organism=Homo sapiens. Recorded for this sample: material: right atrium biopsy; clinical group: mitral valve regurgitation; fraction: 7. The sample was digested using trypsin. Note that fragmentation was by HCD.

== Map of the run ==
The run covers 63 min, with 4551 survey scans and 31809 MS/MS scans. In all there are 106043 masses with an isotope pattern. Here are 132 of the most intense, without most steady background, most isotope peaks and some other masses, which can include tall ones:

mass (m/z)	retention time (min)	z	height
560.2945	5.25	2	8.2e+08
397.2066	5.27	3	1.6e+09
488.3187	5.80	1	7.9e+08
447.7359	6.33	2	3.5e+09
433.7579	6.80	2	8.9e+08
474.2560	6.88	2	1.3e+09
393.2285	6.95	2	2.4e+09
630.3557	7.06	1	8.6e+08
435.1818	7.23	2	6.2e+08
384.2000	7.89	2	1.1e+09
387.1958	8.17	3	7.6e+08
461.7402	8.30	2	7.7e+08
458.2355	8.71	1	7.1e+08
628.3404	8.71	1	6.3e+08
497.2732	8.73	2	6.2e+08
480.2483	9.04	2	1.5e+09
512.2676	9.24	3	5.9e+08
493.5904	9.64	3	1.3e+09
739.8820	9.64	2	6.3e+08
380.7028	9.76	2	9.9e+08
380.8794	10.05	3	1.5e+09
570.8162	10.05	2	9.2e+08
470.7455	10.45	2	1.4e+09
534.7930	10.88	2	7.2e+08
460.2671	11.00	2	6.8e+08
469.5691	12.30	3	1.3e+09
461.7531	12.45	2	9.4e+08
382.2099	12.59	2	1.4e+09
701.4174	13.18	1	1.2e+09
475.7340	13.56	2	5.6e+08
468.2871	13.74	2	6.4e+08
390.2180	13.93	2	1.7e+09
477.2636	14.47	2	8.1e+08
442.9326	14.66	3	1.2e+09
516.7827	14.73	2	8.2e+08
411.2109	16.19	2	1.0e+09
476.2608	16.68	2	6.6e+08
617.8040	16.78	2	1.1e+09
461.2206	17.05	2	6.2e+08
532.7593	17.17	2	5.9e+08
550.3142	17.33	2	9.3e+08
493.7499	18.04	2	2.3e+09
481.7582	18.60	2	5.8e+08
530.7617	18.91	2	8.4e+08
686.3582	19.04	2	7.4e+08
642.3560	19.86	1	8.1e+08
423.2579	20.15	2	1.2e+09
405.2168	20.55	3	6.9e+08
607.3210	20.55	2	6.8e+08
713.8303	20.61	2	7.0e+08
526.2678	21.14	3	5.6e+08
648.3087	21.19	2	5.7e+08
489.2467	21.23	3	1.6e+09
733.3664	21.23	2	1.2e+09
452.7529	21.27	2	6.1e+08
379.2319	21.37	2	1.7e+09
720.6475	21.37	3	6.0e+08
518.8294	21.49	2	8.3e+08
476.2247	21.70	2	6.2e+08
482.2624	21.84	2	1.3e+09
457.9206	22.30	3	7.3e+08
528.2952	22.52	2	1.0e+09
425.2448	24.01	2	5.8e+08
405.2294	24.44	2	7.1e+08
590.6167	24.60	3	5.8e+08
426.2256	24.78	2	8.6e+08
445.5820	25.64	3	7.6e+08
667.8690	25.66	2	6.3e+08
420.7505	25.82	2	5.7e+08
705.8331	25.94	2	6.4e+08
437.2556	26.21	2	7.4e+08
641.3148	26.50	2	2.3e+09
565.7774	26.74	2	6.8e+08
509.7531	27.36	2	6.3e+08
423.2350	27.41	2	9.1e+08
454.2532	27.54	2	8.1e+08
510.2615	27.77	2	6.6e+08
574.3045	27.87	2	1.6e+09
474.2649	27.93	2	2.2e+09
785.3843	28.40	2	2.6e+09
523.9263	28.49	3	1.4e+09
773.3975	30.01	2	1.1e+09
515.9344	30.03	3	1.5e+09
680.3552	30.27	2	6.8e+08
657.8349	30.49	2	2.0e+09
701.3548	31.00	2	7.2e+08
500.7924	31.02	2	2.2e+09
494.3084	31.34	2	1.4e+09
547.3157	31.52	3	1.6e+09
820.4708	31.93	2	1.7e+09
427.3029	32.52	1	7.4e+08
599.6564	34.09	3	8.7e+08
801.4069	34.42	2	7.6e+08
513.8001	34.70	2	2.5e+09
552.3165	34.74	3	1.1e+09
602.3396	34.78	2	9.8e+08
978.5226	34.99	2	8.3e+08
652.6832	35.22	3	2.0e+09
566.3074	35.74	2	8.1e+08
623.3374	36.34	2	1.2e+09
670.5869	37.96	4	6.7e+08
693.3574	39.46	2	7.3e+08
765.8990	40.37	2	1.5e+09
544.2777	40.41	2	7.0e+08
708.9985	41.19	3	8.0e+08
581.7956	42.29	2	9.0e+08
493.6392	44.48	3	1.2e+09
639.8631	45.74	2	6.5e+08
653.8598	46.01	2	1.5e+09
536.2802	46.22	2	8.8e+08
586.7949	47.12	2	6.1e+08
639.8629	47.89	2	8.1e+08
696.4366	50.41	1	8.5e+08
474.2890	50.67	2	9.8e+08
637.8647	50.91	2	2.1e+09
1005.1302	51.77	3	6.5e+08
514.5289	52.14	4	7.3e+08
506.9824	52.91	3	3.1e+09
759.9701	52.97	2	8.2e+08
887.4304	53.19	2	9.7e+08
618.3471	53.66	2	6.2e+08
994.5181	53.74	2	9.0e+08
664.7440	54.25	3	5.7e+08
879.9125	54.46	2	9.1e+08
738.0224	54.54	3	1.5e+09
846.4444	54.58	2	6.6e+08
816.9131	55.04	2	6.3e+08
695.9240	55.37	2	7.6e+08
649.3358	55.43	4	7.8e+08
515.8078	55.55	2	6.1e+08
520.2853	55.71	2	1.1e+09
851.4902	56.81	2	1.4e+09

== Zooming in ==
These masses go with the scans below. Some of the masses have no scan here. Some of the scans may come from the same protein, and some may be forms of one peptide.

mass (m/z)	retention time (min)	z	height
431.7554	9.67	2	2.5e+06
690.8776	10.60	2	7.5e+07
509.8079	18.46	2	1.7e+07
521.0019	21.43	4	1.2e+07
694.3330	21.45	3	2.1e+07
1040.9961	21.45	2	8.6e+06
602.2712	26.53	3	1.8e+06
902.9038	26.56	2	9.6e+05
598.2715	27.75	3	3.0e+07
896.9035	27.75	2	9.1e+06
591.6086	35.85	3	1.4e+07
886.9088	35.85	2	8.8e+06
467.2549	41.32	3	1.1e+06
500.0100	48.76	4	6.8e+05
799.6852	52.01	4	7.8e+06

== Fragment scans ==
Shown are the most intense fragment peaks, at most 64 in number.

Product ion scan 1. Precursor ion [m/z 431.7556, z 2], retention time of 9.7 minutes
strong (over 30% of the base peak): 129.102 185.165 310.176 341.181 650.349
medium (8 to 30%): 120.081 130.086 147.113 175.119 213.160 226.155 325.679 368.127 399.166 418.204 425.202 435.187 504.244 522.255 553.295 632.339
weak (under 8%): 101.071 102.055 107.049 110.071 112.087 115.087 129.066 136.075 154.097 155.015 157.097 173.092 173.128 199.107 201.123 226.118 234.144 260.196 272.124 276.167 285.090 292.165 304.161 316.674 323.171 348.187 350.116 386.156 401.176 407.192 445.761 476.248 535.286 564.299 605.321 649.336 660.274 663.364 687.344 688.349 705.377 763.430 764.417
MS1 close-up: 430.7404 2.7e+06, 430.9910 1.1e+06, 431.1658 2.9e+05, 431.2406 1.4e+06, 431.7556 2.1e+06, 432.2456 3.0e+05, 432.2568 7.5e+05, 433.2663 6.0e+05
Annotation: y1 +K at 147.113, y2 +Y at 310.176, y3 +D at 425.202, y4 +K at 553.295, y5 +P at 650.349, y5²⁺ at 325.679, y6 +I at 763.430, b2 +VI at 213.160, y1-H2O at 129.102, y1-NH3 at 130.086, y2-H2O at 292.165, y3-H2O at 407.192, y4-H2O at 535.286, y5-H2O at 632.339, y5-H2O²⁺ at 316.674, a2 at 185.165, int PK at 226.155, int PKD at 341.181, int PKDY at 504.244, Y immonium at 136.075
Suggested sequence: VIPKDYK
Confidence: almost certain

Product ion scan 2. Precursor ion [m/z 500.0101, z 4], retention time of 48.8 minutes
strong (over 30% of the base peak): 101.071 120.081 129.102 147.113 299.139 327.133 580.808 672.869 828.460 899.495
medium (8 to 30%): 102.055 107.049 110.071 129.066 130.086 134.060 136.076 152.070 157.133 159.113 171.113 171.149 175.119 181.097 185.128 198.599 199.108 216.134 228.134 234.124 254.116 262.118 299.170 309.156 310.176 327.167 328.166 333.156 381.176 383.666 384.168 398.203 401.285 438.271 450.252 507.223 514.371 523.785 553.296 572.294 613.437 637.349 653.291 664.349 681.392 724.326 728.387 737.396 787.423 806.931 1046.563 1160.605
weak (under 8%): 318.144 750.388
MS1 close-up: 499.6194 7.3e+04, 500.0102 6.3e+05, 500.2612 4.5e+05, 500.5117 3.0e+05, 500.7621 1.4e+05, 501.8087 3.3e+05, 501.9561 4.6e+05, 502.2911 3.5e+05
Annotation: y1 +K at 147.113, y2 +Y at 310.176, y3 +K at 438.271, y4 +D at 553.296, y5 +K at 681.392, y6 +F at 828.460, y7 +A at 899.495, y7²⁺ at 450.252, y8 +F at 1046.563, y8²⁺ at 523.785, y9 +N at 1160.605, y9²⁺ at 580.808, y10²⁺ +L at 637.349, y11²⁺ +A at 672.869, y13²⁺ +TQ at 787.423, b5 at 653.291, b6 +A at 724.326, y1-H2O at 129.102, y1-NH3 at 130.086, y9-NH3²⁺ at 572.294, y11-NH3²⁺ at 664.349, y12-NH3²⁺ at 728.387, b4-H2O at 507.223, int AL-CO at 157.133, int AL at 185.128, int LN at 228.134, int NF-CO at 234.124, int NF at 262.118, int ALN at 299.170, int NFA at 333.156, Q immonium at 101.071, F immonium at 120.081, Y immonium at 136.076
Suggested sequence: YFP[Oxidation]TQALNFAFKDKYK
Confidence: about even

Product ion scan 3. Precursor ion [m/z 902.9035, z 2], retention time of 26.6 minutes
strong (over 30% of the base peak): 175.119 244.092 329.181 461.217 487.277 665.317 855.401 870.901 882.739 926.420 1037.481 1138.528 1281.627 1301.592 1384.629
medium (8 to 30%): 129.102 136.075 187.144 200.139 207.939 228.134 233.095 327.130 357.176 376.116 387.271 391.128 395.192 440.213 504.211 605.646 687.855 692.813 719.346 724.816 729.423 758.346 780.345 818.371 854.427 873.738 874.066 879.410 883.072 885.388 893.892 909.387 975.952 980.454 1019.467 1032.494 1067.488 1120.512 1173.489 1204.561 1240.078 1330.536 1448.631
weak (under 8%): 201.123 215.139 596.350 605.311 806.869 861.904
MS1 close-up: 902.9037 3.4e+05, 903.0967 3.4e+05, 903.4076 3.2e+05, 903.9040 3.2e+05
Annotation: y4 at 665.317, y5 +D at 780.345, y6 +V at 879.410, y7 +T at 980.454, y8 +G at 1037.481, y9 +T at 1138.528, y10 +Y at 1301.592, y11 +M[Oxidation] at 1448.631, y11²⁺ at 724.816, b3 +GAD at 244.092, b4 +I at 357.176, b5 +M[Oxidation] at 504.211, y1-H2O at 129.102, y3-H2O at 487.277, y8-H2O at 1019.467, y9-H2O at 1120.512, y11-CH4SO at 1384.629, y11-CH4SO²⁺ at 692.813, b5-CH4SO at 440.213, a4 at 329.181, precursor-CH4SO²⁺ at 870.901, precursor-H2O²⁺ at 893.892, Y immonium at 136.075
Suggested sequence: GADIM[Oxidation]YTGTVDC[Carbamidomethyl]W[Oxidation]RK
Confidence: more likely than not

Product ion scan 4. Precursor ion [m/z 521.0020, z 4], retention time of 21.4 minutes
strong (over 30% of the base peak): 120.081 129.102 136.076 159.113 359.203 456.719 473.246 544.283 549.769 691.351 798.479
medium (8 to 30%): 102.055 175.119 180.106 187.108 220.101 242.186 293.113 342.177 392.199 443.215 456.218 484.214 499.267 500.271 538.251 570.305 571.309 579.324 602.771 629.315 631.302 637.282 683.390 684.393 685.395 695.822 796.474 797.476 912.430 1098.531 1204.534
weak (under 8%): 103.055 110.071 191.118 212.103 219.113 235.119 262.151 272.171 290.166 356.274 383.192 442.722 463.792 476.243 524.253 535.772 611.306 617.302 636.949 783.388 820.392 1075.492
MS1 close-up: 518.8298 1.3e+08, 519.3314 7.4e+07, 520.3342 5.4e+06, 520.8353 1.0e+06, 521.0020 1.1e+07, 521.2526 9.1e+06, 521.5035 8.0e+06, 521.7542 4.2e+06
Annotation: y1 +R at 175.119, y2 +S at 262.151, y3 +P at 359.203, y3²⁺ at 180.106, y4 +N at 473.246, y5 +A at 544.283, y6 +F at 691.351, y7 +E at 820.392, b2 +SV at 187.108, b6 at 629.315, b11 at 1098.531, b11²⁺ at 549.769, b12²⁺ +Y at 631.302, b13²⁺ +E at 695.822, y3-NH3 at 342.177, y4-NH3 at 456.218, b6-H2O at 611.306, b10-H2O²⁺ at 476.243, a2 at 159.113, int FA-CO at 191.118, int NP at 212.103, int FA at 219.113, int PH at 235.119, int EY at 293.113, int PHAH at 443.215, E immonium at 102.055, H immonium at 110.071, F immonium at 120.081, Y immonium at 136.076
Suggested sequence: SVPHAHPATAEYEFANPSR
Confidence: almost certain

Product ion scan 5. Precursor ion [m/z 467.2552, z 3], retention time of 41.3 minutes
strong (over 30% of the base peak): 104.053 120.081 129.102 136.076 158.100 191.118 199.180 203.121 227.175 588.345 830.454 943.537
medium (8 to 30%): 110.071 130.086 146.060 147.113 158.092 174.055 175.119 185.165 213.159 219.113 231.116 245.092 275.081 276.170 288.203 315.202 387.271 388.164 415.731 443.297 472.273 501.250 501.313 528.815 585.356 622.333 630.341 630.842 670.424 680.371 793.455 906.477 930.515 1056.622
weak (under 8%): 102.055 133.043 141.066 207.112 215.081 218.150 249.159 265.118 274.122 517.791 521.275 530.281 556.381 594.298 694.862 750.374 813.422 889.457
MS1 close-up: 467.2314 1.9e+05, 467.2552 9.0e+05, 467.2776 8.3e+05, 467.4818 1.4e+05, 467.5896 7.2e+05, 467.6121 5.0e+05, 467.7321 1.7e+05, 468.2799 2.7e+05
Annotation: y1 +R at 175.119, y2 +L at 288.203, y3 +V at 387.271, y4 +N at 501.313, y5 +S at 588.345, y8 +GAW[Trp->Kynurenin] at 906.477, y9²⁺ +K at 517.791, b2 +AF at 219.113, b6 at 622.333, y1-NH3 at 158.092, y8-NH3 at 889.457, a2 at 191.118, F immonium at 120.081
Suggested sequence: AFFKGAW[Trp->Kynurenin]SNVLR
Confidence: highly likely

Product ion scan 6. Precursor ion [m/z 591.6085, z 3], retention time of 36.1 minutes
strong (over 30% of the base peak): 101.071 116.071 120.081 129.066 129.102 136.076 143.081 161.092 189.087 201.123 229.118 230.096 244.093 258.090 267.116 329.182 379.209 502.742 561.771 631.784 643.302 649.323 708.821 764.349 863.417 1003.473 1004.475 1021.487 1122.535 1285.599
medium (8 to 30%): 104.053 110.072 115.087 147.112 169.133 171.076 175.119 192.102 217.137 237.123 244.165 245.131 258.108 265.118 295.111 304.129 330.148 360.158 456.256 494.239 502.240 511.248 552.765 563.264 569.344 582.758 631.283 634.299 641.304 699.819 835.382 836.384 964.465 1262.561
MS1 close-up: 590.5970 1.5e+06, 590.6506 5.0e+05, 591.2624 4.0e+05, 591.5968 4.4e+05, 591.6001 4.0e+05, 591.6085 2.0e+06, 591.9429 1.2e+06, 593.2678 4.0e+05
Annotation: y1 +K at 147.112, y4 +C[Carbamidomethyl]WR at 649.323, y5 +D at 764.349, y6 +V at 863.417, y7 +T at 964.465, y8 +G at 1021.487, y8²⁺ at 511.248, y9 +T at 1122.535, y9²⁺ at 561.771, y10 +Y at 1285.599, y10²⁺ at 643.302, y11²⁺ +M at 708.821, b2 +GA at 129.066, b3 +D at 244.093, y1-H2O at 129.102, y8-H2O at 1003.473, y8-H2O²⁺ at 502.240, y9-H2O²⁺ at 552.765, y10-H2O²⁺ at 634.299, y11-H2O²⁺ at 699.819, a2 at 101.071, int TV at 201.123, int IM-CO at 217.137, int DI at 229.118, int YT-CO at 237.123, int IM at 245.131, int YT at 265.118, int MY-CO at 267.116, int MY at 295.111, int DIM at 360.158, M immonium at 104.053, Y immonium at 136.076
Suggested sequence: GADIMYTGTVDC[Carbamidomethyl]WRK
Confidence: almost certain

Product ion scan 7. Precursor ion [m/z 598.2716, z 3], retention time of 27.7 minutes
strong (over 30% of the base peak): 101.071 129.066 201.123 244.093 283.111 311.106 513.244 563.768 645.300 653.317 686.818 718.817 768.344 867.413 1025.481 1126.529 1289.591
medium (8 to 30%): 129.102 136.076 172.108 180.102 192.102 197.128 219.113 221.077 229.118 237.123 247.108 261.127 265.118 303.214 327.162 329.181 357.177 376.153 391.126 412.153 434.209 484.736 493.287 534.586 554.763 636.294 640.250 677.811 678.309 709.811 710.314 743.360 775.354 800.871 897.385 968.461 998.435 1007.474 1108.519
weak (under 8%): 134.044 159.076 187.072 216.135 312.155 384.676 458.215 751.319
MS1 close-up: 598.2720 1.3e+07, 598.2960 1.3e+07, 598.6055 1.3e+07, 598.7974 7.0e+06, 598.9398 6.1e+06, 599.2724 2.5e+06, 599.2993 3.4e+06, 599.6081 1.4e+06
Relative to scan 6, this peptide measures about 19.99 Da heavier. Recurring here: that scan's b2 and b3. Shifted by that mass, divided by the ion's charge: scan 6's y11²⁺ to 718.817.
Annotation: y2 +RK at 303.214, y3 +W[Trp->Kynurenin] at 493.287, y4 +C[Carbamidomethyl] at 653.317, y4²⁺ at 327.162, y5 +D at 768.344, y5²⁺ at 384.676, y6 +V at 867.413, y6²⁺ at 434.209, y7 +T at 968.461, y7²⁺ at 484.736, y8²⁺ +G at 513.244, y9 +T at 1126.529, y9²⁺ at 563.768, y10 +Y at 1289.591, y10²⁺ at 645.300, y11²⁺ +M[Oxidation] at 718.817, y12²⁺ +I at 775.354, b2 +GA at 129.066, b3 +D at 244.093, b4 +I at 357.177, y1-H2O at 129.102, y4-NH3 at 636.294, y5-NH3 at 751.319, y8-H2O at 1007.474, y9-H2O at 1108.519, y9-H2O²⁺ at 554.763, y11-CH4SO²⁺ at 686.818, y11-H2O²⁺ at 709.811, y12-CH4SO²⁺ at 743.360, a2 at 101.071, a4 at 329.181, int TG at 159.076, int AD at 187.072, int TV at 201.123, int DI at 229.118, int YT-CO at 237.123, int YT-H2O at 247.108, int IM[Oxidation] at 261.127, int YT at 265.118, int M[Oxidation]Y-CO at 283.111, int M[Oxidation]Y at 311.106, int DIM[Oxidation] at 376.153, int M[Oxidation]YT at 412.153, Y immonium at 136.076, y11-H2O²⁺ 13C at 710.314
Suggested sequence: GADIM[Oxidation]YTGTVDC[Carbamidomethyl]W[Trp->Kynurenin]RK
Confidence: highly likely

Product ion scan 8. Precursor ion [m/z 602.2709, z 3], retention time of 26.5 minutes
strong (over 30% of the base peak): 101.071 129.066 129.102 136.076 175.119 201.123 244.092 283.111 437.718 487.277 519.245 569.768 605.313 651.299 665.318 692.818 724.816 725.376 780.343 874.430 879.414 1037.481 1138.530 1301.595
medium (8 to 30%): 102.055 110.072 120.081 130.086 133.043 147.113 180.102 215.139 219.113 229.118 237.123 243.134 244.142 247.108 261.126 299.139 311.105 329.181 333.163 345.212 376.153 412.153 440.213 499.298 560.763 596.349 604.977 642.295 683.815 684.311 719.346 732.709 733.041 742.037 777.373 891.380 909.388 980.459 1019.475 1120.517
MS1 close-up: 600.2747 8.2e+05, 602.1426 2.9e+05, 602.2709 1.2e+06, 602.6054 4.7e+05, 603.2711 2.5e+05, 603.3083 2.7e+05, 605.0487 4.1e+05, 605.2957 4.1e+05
Against scan 7, this peptide measures about 12.00 Da heavier. The peaks in common include scan 7's b2 and b3. Moved by the same mass, divided by the ion's charge: that scan's y4 to 665.318, y4²⁺ to 333.163, y5 to 780.343, y6 to 879.414, y6²⁺ to 440.213.
Annotation: y1 +K at 147.113, y4 +C[Carbamidomethyl]W[Oxidation]R at 665.318, y4²⁺ at 333.163, y5 +D at 780.343, y6 +V at 879.414, y6²⁺ at 440.213, y7 +T at 980.459, y8 +G at 1037.481, y8²⁺ at 519.245, y9 +T at 1138.530, y9²⁺ at 569.768, y10 +Y at 1301.595, y10²⁺ at 651.299, y11²⁺ +M[Oxidation] at 724.816, b2 +GA at 129.066, b3 +D at 244.092, y1-H2O at 129.102, y1-NH3 at 130.086, y3-H2O at 487.277, y8-H2O at 1019.475, y9-H2O at 1120.517, y9-H2O²⁺ at 560.763, y10-H2O²⁺ at 642.295, y11-CH4SO²⁺ at 692.818, a2 at 101.071, int TV at 201.123, int DI at 229.118, int IM[Oxidation] at 261.126, int M[Oxidation]Y-CO at 283.111, int M[Oxidation]Y at 311.105, int DIM[Oxidation] at 376.153, int M[Oxidation]YT at 412.153, C(cam) immonium at 133.043, Y immonium at 136.076
Suggested sequence: GADIM[Oxidation]YTGTVDC[Carbamidomethyl]W[Oxidation]RK
Confidence: more likely than not

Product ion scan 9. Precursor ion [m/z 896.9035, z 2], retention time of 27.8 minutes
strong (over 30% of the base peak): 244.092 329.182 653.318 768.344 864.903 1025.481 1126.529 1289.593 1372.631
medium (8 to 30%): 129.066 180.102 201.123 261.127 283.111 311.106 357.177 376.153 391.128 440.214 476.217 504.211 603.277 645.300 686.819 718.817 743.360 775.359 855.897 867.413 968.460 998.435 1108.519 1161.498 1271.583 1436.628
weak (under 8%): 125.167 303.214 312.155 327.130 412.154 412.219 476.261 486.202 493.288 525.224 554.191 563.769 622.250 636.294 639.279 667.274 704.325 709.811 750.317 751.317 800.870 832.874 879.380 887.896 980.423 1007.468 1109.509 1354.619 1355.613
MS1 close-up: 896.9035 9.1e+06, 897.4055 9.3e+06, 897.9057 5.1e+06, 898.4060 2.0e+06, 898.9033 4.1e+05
Same neutral mass as scan 7, in a different charge state and at about the same time. Recurring here: that scan's y6, y7, y9, y9²⁺, y10, y10²⁺, y11²⁺ and y12²⁺.
Annotation: y2 +RK at 303.214, y3 +W[Trp->Kynurenin] at 493.288, y4 +C[Carbamidomethyl] at 653.318, y5 +D at 768.344, y6 +V at 867.413, y7 +T at 968.460, y9 +TG at 1126.529, y9²⁺ at 563.769, y10 +Y at 1289.593, y10²⁺ at 645.300, y11 +M[Oxidation] at 1436.628, y11²⁺ at 718.817, y12²⁺ +I at 775.359, y13²⁺ +D at 832.874, b2 +GA at 129.066, b3 +D at 244.092, b4 +I at 357.177, b5 +M[Oxidation] at 504.211, b6 +Y at 667.274, y3-NH3 at 476.261, y4-NH3 at 636.294, y5-NH3 at 751.317, y7-NH3²⁺ at 476.217, y9-H2O at 1108.519, y9-NH3 at 1109.509, y10-H2O at 1271.583, y11-CH4SO at 1372.631, y11-CH4SO²⁺ at 686.819, y11-H2O²⁺ at 709.811, y12-CH4SO²⁺ at 743.360, y13-CH4SO²⁺ at 800.870, b5-CH4SO at 440.214, b5-H2O at 486.202, b6-CH4SO at 603.277, b7-CH4SO at 704.325, b7-H2O at 750.317, a4 at 329.182, a6 at 639.279, precursor-CH4SO²⁺ at 864.903, precursor-H2O²⁺ at 887.896, int TV at 201.123, int IM[Oxidation] at 261.127, int M[Oxidation]Y-CO at 283.111, int M[Oxidation]Y at 311.106, int DIM[Oxidation] at 376.153, int M[Oxidation]YT at 412.154
Suggested sequence: GADIM[Oxidation]YTGTVDC[Carbamidomethyl]W[Trp->Kynurenin]RK
Confidence: highly likely

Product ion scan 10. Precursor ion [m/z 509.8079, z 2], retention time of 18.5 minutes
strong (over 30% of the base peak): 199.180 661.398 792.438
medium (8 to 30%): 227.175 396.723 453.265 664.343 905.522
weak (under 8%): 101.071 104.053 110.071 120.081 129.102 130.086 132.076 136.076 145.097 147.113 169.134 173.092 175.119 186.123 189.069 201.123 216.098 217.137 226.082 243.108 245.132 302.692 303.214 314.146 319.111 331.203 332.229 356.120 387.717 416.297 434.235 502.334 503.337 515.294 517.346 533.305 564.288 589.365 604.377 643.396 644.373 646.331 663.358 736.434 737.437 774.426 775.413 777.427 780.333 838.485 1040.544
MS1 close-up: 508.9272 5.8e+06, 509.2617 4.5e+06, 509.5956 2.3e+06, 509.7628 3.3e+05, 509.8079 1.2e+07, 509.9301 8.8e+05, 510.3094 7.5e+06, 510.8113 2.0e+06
Annotation: y1 +K at 147.113, y2 +R at 303.214, y3 +L at 416.297, y4 +T at 517.346, y5 +S at 604.377, y5²⁺ at 302.692, y6 +G at 661.398, y6²⁺ at 331.203, y7 +M at 792.438, y7²⁺ at 396.723, y8 +L at 905.522, y8²⁺ at 453.265, b2 +IL at 227.175, y1-H2O at 129.102, y1-NH3 at 130.086, y6-NH3 at 644.373, y7-H2O at 774.426, y7-NH3 at 775.413, y7-H2O²⁺ at 387.717, a2 at 199.180, int MG at 189.069, int LM-CO at 217.137, int LM at 245.132, M immonium at 104.053
Suggested sequence: ILMGSTLRK
Confidence: almost certain
Another precursor seems to contribute: TANQASDTFSGIGKK/3 at m/z 508.93, with b2 at 173.092, y3 at 332.229, y5 at 502.334, y6 at 589.365, y7 at 736.434

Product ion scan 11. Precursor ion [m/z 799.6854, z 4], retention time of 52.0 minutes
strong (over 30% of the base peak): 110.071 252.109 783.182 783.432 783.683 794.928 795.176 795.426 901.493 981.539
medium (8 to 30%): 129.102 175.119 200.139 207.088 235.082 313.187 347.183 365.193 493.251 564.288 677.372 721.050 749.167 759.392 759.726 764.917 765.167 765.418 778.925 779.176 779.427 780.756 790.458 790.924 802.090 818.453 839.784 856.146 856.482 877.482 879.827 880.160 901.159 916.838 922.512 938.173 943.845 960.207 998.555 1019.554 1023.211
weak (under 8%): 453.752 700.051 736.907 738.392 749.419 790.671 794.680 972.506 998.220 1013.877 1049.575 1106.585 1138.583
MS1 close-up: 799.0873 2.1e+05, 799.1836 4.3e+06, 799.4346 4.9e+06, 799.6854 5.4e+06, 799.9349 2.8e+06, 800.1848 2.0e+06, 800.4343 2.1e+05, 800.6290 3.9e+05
Annotation: y1 +R at 175.119, y7²⁺ at 453.752, y18³⁺ at 721.050, y19²⁺ +D at 1138.583, y19³⁺ at 759.392, y20³⁺ +K at 802.090, y21³⁺ +L at 839.784, y22³⁺ +L at 877.482, y23³⁺ +A at 901.159, y24³⁺ +Q at 943.845, y25³⁺ +I at 981.539, y26³⁺ +N at 1019.554, y26⁴⁺ at 764.917, b2 +HN at 252.109, b3 +I at 365.193, b4 +Q at 493.251, b5 +A at 564.288, b6 +L at 677.372, b7 +L at 790.458, y16-NH3²⁺ at 972.506, y19-CH4SO²⁺ at 1106.585, b2-NH3 at 235.082, b3-H2O at 347.183, precursor-CH4SO⁴⁺ at 783.182, precursor-H2O⁴⁺ at 794.680, precursor-NH3⁴⁺ at 794.928, int IQA at 313.187, H immonium at 110.071, y19³⁺ 13C at 759.726, y26⁴⁺ 13C at 765.167, y26⁴⁺ 13C2 at 765.418, precursor-CH4SO⁴⁺ 13C at 783.432, precursor-CH4SO⁴⁺ 13C2 at 783.683, precursor-NH3⁴⁺ 13C at 795.176, precursor-NH3⁴⁺ 13C2 at 795.426, y23³⁺ 13C at 901.493
Suggested sequence: HNIQALLKDSIVQLC[Carbamidomethyl]TARPERPM[Oxidation]AFLR selected as M+2
Confidence: highly likely

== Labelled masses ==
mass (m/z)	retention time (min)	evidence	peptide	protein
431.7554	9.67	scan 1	VIPKDYK	PRKAR1A (or a close relative)
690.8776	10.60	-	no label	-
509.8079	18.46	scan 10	ILMGSTLRK	PRKAR1A (or a close relative)
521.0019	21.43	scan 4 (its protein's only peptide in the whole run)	SVPHAHPATAEYEFANPSR	HSPB2 (rests on one peptide)
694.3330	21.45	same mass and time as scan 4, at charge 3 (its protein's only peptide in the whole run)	SVPHAHPATAEYEFANPSR	HSPB2 (rests on one peptide)
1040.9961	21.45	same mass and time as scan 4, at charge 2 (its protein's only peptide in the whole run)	SVPHAHPATAEYEFANPSR	HSPB2 (rests on one peptide)
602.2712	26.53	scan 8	GADIM[Oxidation]YTGTVDC[Carbamidomethyl]W[Oxidation]RK (uncertain)	SLC25A4 (or a close relative), if the peptide is right
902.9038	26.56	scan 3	GADIM[Oxidation]YTGTVDC[Carbamidomethyl]W[Oxidation]RK (uncertain)	SLC25A4 (or a close relative), if the peptide is right
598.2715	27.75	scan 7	GADIM[Oxidation]YTGTVDC[Carbamidomethyl]W[Trp->Kynurenin]RK	SLC25A4 (or a close relative)
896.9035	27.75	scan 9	GADIM[Oxidation]YTGTVDC[Carbamidomethyl]W[Trp->Kynurenin]RK	SLC25A4 (or a close relative)
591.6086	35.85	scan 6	GADIMYTGTVDC[Carbamidomethyl]WRK	SLC25A4 (or a close relative)
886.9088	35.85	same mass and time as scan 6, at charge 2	GADIMYTGTVDC[Carbamidomethyl]WRK	SLC25A4 (or a close relative)
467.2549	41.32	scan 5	AFFKGAW[Trp->Kynurenin]SNVLR	SLC25A4 (or a close relative)
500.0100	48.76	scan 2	YFP[Oxidation]TQALNFAFKDKYK (only a guess)	SLC25A4 (or a close relative), if the peptide is right
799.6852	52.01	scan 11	HNIQALLKDSIVQLC[Carbamidomethyl]TARPERPM[Oxidation]AFLR selected as M+2	PRKAR1A

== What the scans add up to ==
- Scans 1, 10 and 11: 3 peptides of cAMP-dependent protein kinase type I-alpha regulatory subunit (PRKAR1A, P10644). These scans cover residues 25-51, 117-123 and 234-242 of its 381 residues. 2 of the peptides could also come from a close relative.
- Scans 5, 6, 7 and 9: 2 peptides of ADP/ATP translocase 1 (SLC25A4, P12235). These scans cover residues 246-260 and 269-280 of its 298 residues. Each could also come from a close relative. Scans 2, 3 and 8 may belong here too.